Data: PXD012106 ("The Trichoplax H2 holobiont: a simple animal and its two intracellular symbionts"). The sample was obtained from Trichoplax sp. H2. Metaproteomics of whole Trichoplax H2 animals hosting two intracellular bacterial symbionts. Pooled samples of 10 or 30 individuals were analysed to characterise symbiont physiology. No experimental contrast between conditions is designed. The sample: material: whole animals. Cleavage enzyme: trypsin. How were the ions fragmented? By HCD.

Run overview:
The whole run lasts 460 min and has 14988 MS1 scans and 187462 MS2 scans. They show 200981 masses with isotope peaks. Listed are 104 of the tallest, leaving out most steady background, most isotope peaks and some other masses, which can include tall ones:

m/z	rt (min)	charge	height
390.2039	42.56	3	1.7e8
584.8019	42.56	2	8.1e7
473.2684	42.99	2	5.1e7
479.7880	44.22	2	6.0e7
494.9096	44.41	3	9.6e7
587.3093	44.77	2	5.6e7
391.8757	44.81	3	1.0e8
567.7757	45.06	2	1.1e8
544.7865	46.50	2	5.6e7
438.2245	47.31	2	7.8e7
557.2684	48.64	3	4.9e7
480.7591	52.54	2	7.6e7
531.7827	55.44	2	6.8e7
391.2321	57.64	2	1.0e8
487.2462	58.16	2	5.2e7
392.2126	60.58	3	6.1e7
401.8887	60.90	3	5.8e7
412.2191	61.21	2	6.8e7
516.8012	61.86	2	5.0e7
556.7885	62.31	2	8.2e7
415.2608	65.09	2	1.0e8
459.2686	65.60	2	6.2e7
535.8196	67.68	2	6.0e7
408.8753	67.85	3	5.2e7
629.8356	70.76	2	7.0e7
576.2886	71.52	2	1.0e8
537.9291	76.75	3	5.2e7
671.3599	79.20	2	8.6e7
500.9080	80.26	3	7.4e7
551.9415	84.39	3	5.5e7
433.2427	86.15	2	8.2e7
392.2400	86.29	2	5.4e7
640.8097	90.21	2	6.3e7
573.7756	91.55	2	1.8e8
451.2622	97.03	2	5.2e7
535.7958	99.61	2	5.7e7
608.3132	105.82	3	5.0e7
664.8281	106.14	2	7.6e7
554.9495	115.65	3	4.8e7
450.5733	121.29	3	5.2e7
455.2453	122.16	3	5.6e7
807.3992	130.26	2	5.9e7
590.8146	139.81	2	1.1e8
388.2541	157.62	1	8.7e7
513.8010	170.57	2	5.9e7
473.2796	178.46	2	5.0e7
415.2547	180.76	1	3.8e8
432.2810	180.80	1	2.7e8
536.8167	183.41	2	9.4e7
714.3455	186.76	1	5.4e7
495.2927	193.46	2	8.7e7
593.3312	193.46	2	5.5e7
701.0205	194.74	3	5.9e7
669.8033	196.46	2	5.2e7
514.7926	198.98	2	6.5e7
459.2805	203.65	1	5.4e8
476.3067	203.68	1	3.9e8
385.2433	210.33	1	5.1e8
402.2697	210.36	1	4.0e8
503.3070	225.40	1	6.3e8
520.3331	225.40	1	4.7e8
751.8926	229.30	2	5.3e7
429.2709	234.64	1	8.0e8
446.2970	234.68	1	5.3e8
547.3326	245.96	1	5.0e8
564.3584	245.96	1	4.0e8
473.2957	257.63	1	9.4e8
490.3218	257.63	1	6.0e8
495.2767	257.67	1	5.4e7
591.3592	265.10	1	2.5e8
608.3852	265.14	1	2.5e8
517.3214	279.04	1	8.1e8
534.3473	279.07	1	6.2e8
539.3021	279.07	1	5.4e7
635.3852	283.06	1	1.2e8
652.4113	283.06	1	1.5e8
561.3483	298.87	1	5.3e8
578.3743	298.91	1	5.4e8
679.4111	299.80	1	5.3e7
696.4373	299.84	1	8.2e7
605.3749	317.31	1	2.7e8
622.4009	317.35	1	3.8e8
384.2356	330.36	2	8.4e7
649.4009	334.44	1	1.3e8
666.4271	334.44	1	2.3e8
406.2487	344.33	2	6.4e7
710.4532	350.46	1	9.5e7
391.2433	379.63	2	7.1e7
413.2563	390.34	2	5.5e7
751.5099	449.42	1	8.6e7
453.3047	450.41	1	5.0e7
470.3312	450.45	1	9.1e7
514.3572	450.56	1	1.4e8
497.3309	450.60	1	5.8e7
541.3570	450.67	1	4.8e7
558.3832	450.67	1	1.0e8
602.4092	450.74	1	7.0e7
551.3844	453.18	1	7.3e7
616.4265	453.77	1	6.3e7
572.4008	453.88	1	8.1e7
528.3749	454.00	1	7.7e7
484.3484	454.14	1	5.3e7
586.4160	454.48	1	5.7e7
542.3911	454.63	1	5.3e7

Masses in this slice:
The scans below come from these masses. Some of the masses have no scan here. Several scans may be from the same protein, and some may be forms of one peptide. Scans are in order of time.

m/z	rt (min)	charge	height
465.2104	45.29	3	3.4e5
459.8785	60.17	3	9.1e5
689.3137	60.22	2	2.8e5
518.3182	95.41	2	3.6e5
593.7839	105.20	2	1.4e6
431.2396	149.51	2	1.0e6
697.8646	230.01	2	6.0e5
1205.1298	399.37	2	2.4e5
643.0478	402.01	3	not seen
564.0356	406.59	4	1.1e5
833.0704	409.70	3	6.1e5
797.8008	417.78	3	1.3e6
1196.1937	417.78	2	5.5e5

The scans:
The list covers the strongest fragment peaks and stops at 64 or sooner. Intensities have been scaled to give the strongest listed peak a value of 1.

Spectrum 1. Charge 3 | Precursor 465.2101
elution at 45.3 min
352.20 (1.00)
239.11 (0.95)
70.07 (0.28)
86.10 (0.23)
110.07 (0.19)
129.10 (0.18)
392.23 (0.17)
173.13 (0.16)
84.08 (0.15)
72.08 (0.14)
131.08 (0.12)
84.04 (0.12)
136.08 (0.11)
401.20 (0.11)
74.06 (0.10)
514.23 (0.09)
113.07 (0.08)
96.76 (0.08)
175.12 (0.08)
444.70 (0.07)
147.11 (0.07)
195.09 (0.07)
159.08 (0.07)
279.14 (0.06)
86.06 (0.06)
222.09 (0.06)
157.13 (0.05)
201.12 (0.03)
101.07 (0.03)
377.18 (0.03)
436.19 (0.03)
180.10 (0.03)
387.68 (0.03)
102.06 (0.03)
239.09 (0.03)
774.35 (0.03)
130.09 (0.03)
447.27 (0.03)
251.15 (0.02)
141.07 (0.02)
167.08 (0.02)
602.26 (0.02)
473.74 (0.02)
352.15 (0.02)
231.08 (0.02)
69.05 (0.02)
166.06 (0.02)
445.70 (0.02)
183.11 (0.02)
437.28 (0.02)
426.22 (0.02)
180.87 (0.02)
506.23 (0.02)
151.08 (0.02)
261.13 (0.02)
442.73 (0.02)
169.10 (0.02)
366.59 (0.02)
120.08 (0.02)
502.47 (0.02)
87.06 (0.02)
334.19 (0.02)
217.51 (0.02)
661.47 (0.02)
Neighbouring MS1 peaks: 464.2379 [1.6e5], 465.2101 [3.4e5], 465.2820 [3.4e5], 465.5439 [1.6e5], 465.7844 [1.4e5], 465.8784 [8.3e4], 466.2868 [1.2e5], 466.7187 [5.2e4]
Marked peaks: 175.12 is y_1 +R, 377.18 is y_3 +SD, 514.23 is y_4 +H, 774.35 is y_6 +PY, 387.68 is y_6++, 444.70 is y_7++ +N, 159.08 is b_2 +GT, 506.23 is b_5 +M[+15.9949]TV, 436.19 is y_7-NH3++, 141.07 is b_2-H2O, 602.26 is b_6-H2O, 131.08 is a_2, 70.07 is imm. P, 72.08 is imm. V, 74.06 is imm. T, 87.06 is imm. N, 110.07 is imm. H, 136.08 is imm. Y
Candidates:
1. GTM[+15.9949]TVNPYHSDR (secure, 99%)

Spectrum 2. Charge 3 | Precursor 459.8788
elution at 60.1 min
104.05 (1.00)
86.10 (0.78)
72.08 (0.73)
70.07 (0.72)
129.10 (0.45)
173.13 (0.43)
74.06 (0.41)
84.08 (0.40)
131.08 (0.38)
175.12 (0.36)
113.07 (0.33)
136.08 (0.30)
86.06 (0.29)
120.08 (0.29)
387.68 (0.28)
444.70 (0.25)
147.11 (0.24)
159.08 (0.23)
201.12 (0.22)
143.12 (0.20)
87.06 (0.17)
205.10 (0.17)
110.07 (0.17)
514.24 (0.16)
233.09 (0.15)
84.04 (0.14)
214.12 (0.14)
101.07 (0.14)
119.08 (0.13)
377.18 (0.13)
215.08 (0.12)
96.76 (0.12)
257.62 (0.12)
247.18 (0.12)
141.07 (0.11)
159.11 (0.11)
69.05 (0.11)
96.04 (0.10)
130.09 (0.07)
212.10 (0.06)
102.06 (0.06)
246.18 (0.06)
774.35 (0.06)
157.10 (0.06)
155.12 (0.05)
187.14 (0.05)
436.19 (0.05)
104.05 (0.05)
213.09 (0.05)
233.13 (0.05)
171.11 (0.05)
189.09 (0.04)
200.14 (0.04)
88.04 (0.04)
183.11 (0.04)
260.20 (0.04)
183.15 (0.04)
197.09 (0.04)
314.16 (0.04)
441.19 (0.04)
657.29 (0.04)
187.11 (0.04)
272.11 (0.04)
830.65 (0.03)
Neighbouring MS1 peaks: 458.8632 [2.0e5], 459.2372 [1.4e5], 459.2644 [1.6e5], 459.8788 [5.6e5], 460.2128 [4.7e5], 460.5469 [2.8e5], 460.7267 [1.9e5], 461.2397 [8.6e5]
Relative to scan 1, this peptide measures about 15.99 Da lighter. Recurring here: that scan's b_2, y_1, y_3, y_4, y_6, y_6++ and y_7++.
Marked peaks: 175.12 is y_1 +R, 377.18 is y_3 +SD, 514.24 is y_4 +H, 257.62 is y_4++, 774.35 is y_6 +PY, 387.68 is y_6++, 444.70 is y_7++ +N, 159.08 is b_2 +GT, 436.19 is y_7-NH3++, 141.07 is b_2-H2O, 272.11 is b_3-H2O, 131.08 is a_2, 173.13 is internal TV-CO, 183.11 is internal TV-H2O, 201.12 is internal TV, 205.10 is internal TM-CO, 212.10 is internal NP, 214.12 is internal VN, 215.08 is internal TM-H2O, 233.09 is internal TM, 70.07 is imm. P, 72.08 is imm. V, 74.06 is imm. T, 87.06 is imm. N, 88.04 is imm. D, 104.05 is imm. M, 110.07 is imm. H, 136.08 is imm. Y
Candidates:
1. GTMTVNPYHSDR (secure, 99%)

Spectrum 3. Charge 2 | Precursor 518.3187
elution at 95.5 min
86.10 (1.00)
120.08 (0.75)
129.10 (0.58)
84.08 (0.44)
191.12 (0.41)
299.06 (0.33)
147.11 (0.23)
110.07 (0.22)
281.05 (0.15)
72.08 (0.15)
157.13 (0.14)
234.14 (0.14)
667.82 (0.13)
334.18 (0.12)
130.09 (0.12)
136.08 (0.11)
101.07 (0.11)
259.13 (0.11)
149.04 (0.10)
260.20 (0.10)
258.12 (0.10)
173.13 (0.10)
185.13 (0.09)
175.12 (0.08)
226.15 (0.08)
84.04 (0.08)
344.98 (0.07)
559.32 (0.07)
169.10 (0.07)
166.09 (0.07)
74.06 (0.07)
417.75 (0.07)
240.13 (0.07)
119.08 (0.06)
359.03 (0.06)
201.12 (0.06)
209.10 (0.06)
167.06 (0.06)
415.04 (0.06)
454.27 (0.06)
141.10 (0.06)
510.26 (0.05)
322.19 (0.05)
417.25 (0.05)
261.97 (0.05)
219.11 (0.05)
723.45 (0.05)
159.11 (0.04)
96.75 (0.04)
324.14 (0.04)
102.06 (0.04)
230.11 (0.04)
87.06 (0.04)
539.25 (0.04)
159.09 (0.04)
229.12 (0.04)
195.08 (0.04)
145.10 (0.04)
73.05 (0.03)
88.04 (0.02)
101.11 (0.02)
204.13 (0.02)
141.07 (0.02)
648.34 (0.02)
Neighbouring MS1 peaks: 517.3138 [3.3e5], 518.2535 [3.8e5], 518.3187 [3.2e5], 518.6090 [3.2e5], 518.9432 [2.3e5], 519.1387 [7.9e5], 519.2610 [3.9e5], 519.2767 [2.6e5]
Marked peaks: 147.11 is y_1 +K, 204.13 is y_2 +G, 454.27 is y_4 +HL, 723.45 is y_7 +GLV, 185.13 is b_2 +IA, 129.10 is y_1-H2O, 130.09 is y_1-NH3, 417.75 is y_8-NH3++, 157.13 is a_2, 72.08 is imm. V, 84.04 is imm. Q-NH3, 84.08 is imm. K-NH3, 86.10 is imm. L/I, 101.07 is imm. Q, 101.11 is imm. K, 110.07 is imm. H
Candidates:
1. IAQGLVHLGK (secure, 98%)

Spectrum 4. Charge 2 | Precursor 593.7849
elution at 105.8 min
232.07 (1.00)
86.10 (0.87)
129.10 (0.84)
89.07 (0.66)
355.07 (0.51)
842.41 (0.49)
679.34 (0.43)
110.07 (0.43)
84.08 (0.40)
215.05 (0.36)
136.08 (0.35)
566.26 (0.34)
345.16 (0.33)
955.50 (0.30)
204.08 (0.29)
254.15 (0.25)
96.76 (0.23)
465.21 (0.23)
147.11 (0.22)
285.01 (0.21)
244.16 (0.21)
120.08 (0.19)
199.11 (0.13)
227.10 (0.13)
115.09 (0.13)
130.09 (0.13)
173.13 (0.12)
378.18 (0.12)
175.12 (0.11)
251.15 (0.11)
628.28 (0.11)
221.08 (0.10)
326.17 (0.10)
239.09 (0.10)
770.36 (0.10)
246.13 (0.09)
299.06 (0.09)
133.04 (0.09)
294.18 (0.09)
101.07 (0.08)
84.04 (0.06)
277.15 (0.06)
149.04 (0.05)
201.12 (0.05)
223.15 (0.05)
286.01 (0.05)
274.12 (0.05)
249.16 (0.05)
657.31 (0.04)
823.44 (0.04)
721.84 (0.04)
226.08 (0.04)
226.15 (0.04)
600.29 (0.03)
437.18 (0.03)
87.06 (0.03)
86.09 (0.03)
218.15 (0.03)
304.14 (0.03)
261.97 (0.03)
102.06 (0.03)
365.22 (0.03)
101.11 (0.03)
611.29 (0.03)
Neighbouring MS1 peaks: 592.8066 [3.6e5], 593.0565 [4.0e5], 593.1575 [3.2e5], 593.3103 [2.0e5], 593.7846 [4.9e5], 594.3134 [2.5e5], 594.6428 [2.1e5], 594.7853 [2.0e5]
Marked peaks: 147.11 is y_1 +K, 218.15 is y_2 +A, 378.18 is y_3 +C[+57.0215], 465.21 is y_4 +S, 566.26 is y_5 +T, 679.34 is y_6 +L, 842.41 is y_7 +Y, 955.50 is y_8 +L, 232.07 is b_2 +AC[+57.0215], 345.16 is b_3 +L, 129.10 is y_1-H2O, 130.09 is y_1-NH3, 201.12 is y_2-NH3, 204.08 is a_2, 246.13 is internal C[+57.0215]L-CO, 249.16 is internal LY-CO, 274.12 is internal C[+57.0215]L, 277.15 is internal LY, 437.18 is internal C[+57.0215]LY, 84.08 is imm. K-NH3, 86.10 is imm. L/I, 101.11 is imm. K, 133.04 is imm. C(cam), 136.08 is imm. Y
Candidates:
1. AC[+57.0215]LYLTSC[+57.0215]AK (secure, 99%)

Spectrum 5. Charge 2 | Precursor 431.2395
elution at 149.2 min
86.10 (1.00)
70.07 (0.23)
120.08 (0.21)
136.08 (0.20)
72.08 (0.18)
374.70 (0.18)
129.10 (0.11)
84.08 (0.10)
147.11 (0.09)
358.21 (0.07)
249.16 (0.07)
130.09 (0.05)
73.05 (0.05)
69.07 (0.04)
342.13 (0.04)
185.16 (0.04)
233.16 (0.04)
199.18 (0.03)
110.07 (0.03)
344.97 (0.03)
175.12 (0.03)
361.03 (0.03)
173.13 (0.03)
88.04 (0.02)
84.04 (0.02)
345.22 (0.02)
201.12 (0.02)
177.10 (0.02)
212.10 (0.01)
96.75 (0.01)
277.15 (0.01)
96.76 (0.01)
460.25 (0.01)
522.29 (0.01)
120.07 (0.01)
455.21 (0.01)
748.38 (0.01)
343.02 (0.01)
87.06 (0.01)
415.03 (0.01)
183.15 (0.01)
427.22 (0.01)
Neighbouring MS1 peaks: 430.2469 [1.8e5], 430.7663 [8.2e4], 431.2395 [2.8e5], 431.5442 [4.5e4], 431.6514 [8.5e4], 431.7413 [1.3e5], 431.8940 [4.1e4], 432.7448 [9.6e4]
Marked peaks: 147.11 is y_1 +K, 522.29 is y_4 +DIF, 748.38 is y_6 +PE, 374.70 is y_6++, 455.21 is b_4, 129.10 is y_1-H2O, 130.09 is y_1-NH3, 277.15 is y_2-NH3, 183.15 is a_2, 427.22 is a_4, 342.13 is internal PED, 70.07 is imm. P, 84.04 is imm. E-H2O, 84.08 is imm. K-NH3, 86.10 is imm. L/I, 88.04 is imm. D, 120.08 is imm. F
Candidates:
1. IPEDIFK (favoured, 80%)
2. something unlisted (outside chance, 20%)

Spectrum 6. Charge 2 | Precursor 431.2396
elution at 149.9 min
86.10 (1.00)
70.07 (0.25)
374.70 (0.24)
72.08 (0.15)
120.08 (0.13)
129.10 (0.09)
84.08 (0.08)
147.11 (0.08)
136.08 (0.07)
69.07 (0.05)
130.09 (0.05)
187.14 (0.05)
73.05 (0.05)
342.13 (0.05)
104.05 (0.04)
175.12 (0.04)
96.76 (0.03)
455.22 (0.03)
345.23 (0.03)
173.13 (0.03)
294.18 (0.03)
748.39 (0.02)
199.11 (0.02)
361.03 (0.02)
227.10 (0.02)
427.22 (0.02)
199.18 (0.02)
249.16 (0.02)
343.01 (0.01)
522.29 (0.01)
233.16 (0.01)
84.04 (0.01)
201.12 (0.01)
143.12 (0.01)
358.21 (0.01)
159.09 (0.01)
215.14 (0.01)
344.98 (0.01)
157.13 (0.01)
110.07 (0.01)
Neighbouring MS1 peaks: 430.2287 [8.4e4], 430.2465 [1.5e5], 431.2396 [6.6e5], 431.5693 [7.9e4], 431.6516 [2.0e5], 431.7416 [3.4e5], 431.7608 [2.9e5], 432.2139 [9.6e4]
Marked peaks: 147.11 is y_1 +K, 294.18 is y_2 +F, 522.29 is y_4 +DI, 748.39 is y_6 +PE, 374.70 is y_6++, 455.22 is b_4, 129.10 is y_1-H2O, 130.09 is y_1-NH3, 427.22 is a_4, 199.11 is internal PE-CO, 227.10 is internal PE, 342.13 is internal PED, 70.07 is imm. P, 84.04 is imm. E-H2O, 84.08 is imm. K-NH3, 86.10 is imm. L/I, 120.08 is imm. F
Candidates:
1. IPEDIFK (probable, 90%)

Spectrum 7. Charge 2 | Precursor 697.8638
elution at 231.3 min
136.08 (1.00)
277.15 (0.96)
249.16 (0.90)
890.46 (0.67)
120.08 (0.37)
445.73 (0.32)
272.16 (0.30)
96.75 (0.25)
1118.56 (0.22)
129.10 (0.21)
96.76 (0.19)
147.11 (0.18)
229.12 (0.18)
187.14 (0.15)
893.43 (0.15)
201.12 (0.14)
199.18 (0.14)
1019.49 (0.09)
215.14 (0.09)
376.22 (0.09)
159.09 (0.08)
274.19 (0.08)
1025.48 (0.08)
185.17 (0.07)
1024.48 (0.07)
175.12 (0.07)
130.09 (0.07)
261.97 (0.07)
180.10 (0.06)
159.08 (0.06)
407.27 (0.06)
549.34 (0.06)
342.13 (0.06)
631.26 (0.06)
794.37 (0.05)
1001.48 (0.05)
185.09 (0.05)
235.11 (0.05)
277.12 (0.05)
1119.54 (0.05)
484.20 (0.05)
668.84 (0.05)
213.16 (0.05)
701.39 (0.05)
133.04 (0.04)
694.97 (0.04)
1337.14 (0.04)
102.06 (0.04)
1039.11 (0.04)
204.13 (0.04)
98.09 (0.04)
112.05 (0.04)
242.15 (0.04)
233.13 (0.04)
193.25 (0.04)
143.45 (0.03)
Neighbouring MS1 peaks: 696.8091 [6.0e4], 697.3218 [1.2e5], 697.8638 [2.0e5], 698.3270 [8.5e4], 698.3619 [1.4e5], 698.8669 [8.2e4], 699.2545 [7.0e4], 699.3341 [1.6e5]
Marked peaks: 147.11 is y_1 +K, 407.27 is y_3 +FL, 549.34 is y_5 +AA, 890.46 is y_8 +PED, 445.73 is y_8++, 1118.56 is y_10 +VE, 277.15 is b_2 +YL, 376.22 is b_3 +V, 129.10 is y_1-H2O, 130.09 is y_1-NH3, 1001.48 is y_9-H2O, 249.16 is a_2, 185.17 is internal LV-CO, 201.12 is internal VE-CO, 213.16 is internal LV, 229.12 is internal VE, 342.13 is internal PED, 484.20 is internal PEDAA, 102.06 is imm. E, 120.08 is imm. F, 136.08 is imm. Y
Candidates:
1. YLVEPEDAAFLK (secure, 99%)

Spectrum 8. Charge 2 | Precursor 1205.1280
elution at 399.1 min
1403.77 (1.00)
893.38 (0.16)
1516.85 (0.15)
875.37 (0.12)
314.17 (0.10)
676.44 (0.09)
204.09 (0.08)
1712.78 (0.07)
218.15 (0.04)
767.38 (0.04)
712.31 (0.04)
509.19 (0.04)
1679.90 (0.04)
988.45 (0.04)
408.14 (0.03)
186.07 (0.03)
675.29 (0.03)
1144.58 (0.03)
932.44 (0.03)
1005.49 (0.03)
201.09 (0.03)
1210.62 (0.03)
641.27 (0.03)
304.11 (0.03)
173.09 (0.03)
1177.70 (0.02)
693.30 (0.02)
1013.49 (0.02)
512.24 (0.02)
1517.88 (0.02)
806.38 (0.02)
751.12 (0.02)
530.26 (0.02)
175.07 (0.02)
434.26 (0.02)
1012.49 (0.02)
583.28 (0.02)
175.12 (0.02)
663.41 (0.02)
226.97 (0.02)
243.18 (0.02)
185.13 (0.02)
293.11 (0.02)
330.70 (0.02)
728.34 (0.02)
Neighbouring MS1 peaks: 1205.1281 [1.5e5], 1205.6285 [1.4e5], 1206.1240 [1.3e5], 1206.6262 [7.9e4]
Marked peaks: 676.44 is y_6, 1403.77 is y_13, 1516.85 is y_14 +I, 1679.90 is y_15 +Y, 201.09 is b_2 +AE, 314.17 is b_3 +L, 893.38 is b_8, 583.28 is b_6-H2O, 712.31 is b_7-H2O, 875.37 is b_8-H2O, 988.45 is b_9-H2O, 173.09 is a_2, 185.13 is internal LA, 293.11 is internal EY, 408.14 is internal DEY, 509.19 is internal TDEY
Candidates:
1. AELATDEYIPEGTTLEGFVILK (probable, 90%)

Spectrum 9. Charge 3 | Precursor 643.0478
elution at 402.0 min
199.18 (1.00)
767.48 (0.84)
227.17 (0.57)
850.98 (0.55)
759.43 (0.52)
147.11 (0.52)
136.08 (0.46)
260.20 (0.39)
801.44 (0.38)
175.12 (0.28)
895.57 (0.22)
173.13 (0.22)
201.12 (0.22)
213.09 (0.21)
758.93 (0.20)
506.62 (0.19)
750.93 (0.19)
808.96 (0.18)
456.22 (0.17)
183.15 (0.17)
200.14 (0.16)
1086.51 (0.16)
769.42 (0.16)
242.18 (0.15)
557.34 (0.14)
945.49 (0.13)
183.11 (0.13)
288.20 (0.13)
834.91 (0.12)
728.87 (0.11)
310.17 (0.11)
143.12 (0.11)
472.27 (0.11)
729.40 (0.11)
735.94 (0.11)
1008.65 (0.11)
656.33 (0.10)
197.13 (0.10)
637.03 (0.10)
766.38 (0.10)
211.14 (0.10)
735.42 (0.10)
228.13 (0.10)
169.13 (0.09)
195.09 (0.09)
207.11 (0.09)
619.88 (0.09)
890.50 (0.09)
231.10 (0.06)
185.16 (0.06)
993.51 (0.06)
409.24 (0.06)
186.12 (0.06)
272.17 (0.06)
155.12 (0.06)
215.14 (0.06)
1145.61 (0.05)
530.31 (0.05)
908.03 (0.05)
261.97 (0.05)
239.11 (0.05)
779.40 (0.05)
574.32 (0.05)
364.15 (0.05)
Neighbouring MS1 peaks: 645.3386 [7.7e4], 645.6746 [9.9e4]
Marked peaks: 175.12 is y_1 +R, 557.34 is y_5, 767.48 is y_7 +PL, 895.57 is y_8 +K, 1008.65 is y_9 +L, 619.88 is y_11++ +TE, 750.93 is y_13++ +FD, 801.44 is y_14++ +T, 850.98 is y_15++ +V, 227.17 is b_2 +LL, 199.18 is a_2, 364.15 is internal TFD, 472.27 is internal TELK
Candidates:
1. LLVTFDTELKPLPVSVR (secure, 99%)

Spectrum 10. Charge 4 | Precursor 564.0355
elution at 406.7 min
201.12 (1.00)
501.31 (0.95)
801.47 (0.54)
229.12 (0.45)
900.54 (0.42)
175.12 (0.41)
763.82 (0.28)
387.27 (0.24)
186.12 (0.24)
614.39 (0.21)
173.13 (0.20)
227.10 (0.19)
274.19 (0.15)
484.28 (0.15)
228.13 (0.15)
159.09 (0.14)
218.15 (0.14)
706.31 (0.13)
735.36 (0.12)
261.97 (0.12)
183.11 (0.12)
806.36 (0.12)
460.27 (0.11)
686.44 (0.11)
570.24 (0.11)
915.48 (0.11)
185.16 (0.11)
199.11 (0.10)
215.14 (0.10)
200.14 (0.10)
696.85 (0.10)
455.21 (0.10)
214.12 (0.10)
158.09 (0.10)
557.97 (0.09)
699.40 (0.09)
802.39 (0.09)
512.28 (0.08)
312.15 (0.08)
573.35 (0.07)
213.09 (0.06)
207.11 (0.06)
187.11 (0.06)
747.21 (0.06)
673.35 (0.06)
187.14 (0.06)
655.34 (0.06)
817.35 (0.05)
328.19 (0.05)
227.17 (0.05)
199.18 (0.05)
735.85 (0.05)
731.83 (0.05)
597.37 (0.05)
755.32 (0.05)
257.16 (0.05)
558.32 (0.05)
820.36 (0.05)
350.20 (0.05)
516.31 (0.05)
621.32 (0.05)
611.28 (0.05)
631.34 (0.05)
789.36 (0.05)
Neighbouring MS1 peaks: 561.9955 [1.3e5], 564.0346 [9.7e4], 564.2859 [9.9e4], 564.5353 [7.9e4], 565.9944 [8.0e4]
Marked peaks: 175.12 is y_1 +R, 274.19 is y_2 +V, 387.27 is y_3 +L, 501.31 is y_4 +N, 614.39 is y_5 +L, 187.11 is b_2 +VS, 706.31 is b_12++, 763.82 is b_13++ +D, 820.36 is b_14++ +L, 158.09 is y_1-NH3, 257.16 is y_2-NH3, 484.28 is y_4-NH3, 597.37 is y_5-NH3, 455.21 is internal PEID, 570.24 is internal PEIDD
Candidates:
1. VSNHEDM[+15.9949]KPEIDDLLNLVR (probable, 90%)

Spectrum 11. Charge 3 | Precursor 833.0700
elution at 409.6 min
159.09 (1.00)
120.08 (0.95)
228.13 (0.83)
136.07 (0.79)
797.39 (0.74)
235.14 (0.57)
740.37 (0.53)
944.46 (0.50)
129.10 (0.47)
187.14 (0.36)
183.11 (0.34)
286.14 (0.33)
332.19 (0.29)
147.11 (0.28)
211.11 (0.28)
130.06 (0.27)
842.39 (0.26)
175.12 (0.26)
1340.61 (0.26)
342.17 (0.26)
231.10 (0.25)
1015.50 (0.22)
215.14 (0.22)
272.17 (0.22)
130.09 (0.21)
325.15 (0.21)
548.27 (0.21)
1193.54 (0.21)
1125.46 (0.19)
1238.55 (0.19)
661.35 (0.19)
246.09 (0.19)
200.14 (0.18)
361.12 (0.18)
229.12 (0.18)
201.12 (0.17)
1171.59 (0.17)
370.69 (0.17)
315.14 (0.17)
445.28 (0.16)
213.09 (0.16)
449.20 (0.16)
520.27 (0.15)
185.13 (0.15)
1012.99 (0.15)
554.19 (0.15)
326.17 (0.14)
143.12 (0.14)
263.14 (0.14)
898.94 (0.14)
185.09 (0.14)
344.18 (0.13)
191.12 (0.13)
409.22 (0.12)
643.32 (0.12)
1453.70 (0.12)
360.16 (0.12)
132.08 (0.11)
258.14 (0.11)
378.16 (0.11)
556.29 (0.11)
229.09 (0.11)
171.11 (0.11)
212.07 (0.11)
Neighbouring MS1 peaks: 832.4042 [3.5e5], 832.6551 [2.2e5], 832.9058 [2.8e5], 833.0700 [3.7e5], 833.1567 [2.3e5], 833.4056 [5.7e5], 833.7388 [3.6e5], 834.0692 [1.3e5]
Marked peaks: 147.11 is y_1 +K, 332.19 is y_3 +GQ, 445.28 is y_4 +I, 1193.54 is y_10, 1340.61 is y_11 +F, 1453.70 is y_12 +I, 842.39 is y_14++ +TE, 898.94 is y_15++ +I, 1012.99 is y_17++ +DL, 228.13 is b_2 +LN, 342.17 is b_3 +N, 129.10 is y_1-H2O, 130.09 is y_1-NH3, 258.14 is y_2-NH3, 211.11 is b_2-NH3, 325.15 is b_3-NH3, 797.39 is b_7-NH3, 200.14 is a_2, 326.17 is internal ITE-H2O, 344.18 is internal ITE, 360.16 is internal MDL, 361.12 is internal NMD, 120.08 is imm. F
Candidates:
1. LNNMDLITEIFSEC[+57.0215]KDEIGQK (secure, 99%)

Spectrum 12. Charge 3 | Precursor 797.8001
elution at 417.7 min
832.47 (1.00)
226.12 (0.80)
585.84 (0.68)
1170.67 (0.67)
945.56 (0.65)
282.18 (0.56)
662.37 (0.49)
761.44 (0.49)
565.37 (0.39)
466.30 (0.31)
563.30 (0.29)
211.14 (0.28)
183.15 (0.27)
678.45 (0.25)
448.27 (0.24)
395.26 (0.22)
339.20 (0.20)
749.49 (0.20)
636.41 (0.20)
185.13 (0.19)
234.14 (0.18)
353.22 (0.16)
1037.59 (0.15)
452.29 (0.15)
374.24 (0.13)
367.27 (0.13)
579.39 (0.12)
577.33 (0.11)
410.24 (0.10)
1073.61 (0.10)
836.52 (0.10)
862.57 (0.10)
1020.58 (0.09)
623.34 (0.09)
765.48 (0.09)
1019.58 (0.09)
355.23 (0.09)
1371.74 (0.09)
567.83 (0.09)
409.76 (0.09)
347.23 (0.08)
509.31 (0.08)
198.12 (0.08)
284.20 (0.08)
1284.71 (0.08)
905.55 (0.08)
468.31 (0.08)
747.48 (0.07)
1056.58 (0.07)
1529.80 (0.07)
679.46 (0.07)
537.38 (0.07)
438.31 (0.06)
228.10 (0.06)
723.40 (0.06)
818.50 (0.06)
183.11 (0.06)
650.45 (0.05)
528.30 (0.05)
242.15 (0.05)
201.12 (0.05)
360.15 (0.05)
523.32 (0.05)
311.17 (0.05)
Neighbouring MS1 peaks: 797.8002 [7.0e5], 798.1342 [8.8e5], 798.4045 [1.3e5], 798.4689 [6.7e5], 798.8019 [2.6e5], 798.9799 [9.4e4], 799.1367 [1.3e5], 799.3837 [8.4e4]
Marked peaks: 234.14 is y_2 +SK, 347.23 is y_3 +L, 448.27 is y_4 +T, 563.30 is y_5 +D, 662.37 is y_6 +V, 761.44 is y_7 +V, 832.47 is y_8 +A, 945.56 is y_9 +L, 1073.61 is y_10 +Q, 1170.67 is y_11 +P, 585.84 is y_11++, 1284.71 is y_12 +N, 1371.74 is y_13 +S, 1529.80 is y_15 +SA, 185.13 is b_2 +AI, 282.18 is b_3 +P, 395.26 is b_4 +L, 466.30 is b_5 +A, 579.39 is b_6 +L, 636.41 is b_7 +G, 749.49 is b_8 +L, 862.57 is b_9 +L, 1056.58 is y_10-NH3, 528.30 is y_10-H2O++, 577.33 is y_11-NH3++, 367.27 is a_4, 438.31 is a_5, 183.11 is internal LS-H2O, 183.15 is internal IP-CO, 198.12 is internal PQ-CO, 201.12 is internal LS, 211.14 is internal IP, 226.12 is internal PQ, 242.15 is internal QL, 284.20 is internal LGL, 339.20 is internal PQL, 355.23 is internal LALG, 360.15 is internal SASN, 410.24 is internal PQLA, 452.29 is internal PLALG, 509.31 is internal PQLAV, 565.37 is internal PLALGL
Candidates:
1. AIPLALGLLSASNPQLAVVDTLSK (secure, 99%)

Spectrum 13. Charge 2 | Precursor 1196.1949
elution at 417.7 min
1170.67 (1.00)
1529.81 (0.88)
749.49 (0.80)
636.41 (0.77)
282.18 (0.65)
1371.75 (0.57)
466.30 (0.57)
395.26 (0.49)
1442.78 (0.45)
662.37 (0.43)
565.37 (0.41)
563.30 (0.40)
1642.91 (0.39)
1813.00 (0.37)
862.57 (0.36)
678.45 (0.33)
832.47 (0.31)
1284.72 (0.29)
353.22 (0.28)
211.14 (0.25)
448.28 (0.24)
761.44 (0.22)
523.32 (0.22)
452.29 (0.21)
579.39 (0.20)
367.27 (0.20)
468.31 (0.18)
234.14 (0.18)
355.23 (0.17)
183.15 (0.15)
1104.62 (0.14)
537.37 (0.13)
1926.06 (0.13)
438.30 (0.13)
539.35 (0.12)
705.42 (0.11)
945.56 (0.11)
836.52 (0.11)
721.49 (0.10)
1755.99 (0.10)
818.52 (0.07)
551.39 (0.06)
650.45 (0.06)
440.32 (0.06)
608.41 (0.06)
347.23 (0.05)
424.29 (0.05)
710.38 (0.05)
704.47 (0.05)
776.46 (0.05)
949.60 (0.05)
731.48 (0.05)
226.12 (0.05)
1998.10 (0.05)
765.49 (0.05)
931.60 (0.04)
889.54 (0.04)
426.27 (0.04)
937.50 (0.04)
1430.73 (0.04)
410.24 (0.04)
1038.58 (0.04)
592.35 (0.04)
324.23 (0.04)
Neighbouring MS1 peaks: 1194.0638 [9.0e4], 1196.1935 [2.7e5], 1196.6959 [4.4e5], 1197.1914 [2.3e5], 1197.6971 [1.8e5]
The same neutral mass as scan 12, at another charge and at about the same time. Recurring here: scan 12's y_6, y_7, y_8, y_9, y_11, y_12, y_13 and y_15.
Marked peaks: 234.14 is y_2 +SK, 347.23 is y_3 +L, 448.28 is y_4 +T, 563.30 is y_5 +D, 662.37 is y_6 +V, 761.44 is y_7 +V, 832.47 is y_8 +A, 945.56 is y_9 +L, 1170.67 is y_11 +PQ, 1284.72 is y_12 +N, 1371.75 is y_13 +S, 1442.78 is y_14 +A, 1529.81 is y_15 +S, 1642.91 is y_16 +L, 1755.99 is y_17 +L, 1813.00 is y_18 +G, 1926.06 is y_19 +L, 282.18 is b_3 +AIP, 395.26 is b_4 +L, 466.30 is b_5 +A, 579.39 is b_6 +L, 636.41 is b_7 +G, 749.49 is b_8 +L, 862.57 is b_9 +L, 949.60 is b_10 +S, 731.48 is b_8-H2O, 931.60 is b_10-H2O, 367.27 is a_4, 438.30 is a_5, 551.39 is a_6, 721.49 is a_8, 183.15 is internal IP-CO, 211.14 is internal IP, 226.12 is internal PQ, 324.23 is internal IPL, 355.23 is internal LALG, 410.24 is internal PQLA, 452.29 is internal PLALG, 565.37 is internal PLALGL
Candidates:
1. AIPLALGLLSASNPQLAVVDTLSK (secure, 99%)

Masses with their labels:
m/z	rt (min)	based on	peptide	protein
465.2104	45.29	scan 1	GTM[+15.9949]TVNPYHSDR	26S proteasome non-ATPase regulatory subunit 2 (B3RL38)
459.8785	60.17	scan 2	GTMTVNPYHSDR	26S proteasome non-ATPase regulatory subunit 2 (B3RL38)
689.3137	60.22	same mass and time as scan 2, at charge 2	GTMTVNPYHSDR	26S proteasome non-ATPase regulatory subunit 2 (B3RL38)
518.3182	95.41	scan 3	IAQGLVHLGK	26S proteasome non-ATPase regulatory subunit 2 (B3RL38)
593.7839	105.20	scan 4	AC[+57.0215]LYLTSC[+57.0215]AK	26S proteasome non-ATPase regulatory subunit 2 (B3RL38)
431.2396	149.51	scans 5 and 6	IPEDIFK	26S proteasome non-ATPase regulatory subunit 2 (B3RL38)
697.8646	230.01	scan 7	YLVEPEDAAFLK	26S proteasome non-ATPase regulatory subunit 2 (B3RL38)
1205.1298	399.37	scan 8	AELATDEYIPEGTTLEGFVILK	26S proteasome non-ATPase regulatory subunit 2 (B3RL38)
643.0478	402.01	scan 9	LLVTFDTELKPLPVSVR	26S proteasome non-ATPase regulatory subunit 2 (B3RL38)
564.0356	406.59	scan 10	VSNHEDM[+15.9949]KPEIDDLLNLVR	26S proteasome non-ATPase regulatory subunit 2 (B3RL38)
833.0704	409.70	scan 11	LNNMDLITEIFSEC[+57.0215]KDEIGQK	26S proteasome non-ATPase regulatory subunit 2 (B3RL38)
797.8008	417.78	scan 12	AIPLALGLLSASNPQLAVVDTLSK	26S proteasome non-ATPase regulatory subunit 2 (B3RL38)
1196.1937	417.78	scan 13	AIPLALGLLSASNPQLAVVDTLSK	26S proteasome non-ATPase regulatory subunit 2 (B3RL38)

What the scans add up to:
- Scans 1, 2, 3, 4, 6, 7, 8, 9, 10, 11, 12 and 13: 10 peptides of 26S proteasome non-ATPase regulatory subunit 2 (TRIADDRAFT_36957, B3RL38, Trichoplax adhaerens). These scans cover residues 117-135, 175-196, 218-238, 289-295, 633-656, 708-729, 773-789 and 824-845 of its 852 residues. Scan 5 may belong here too.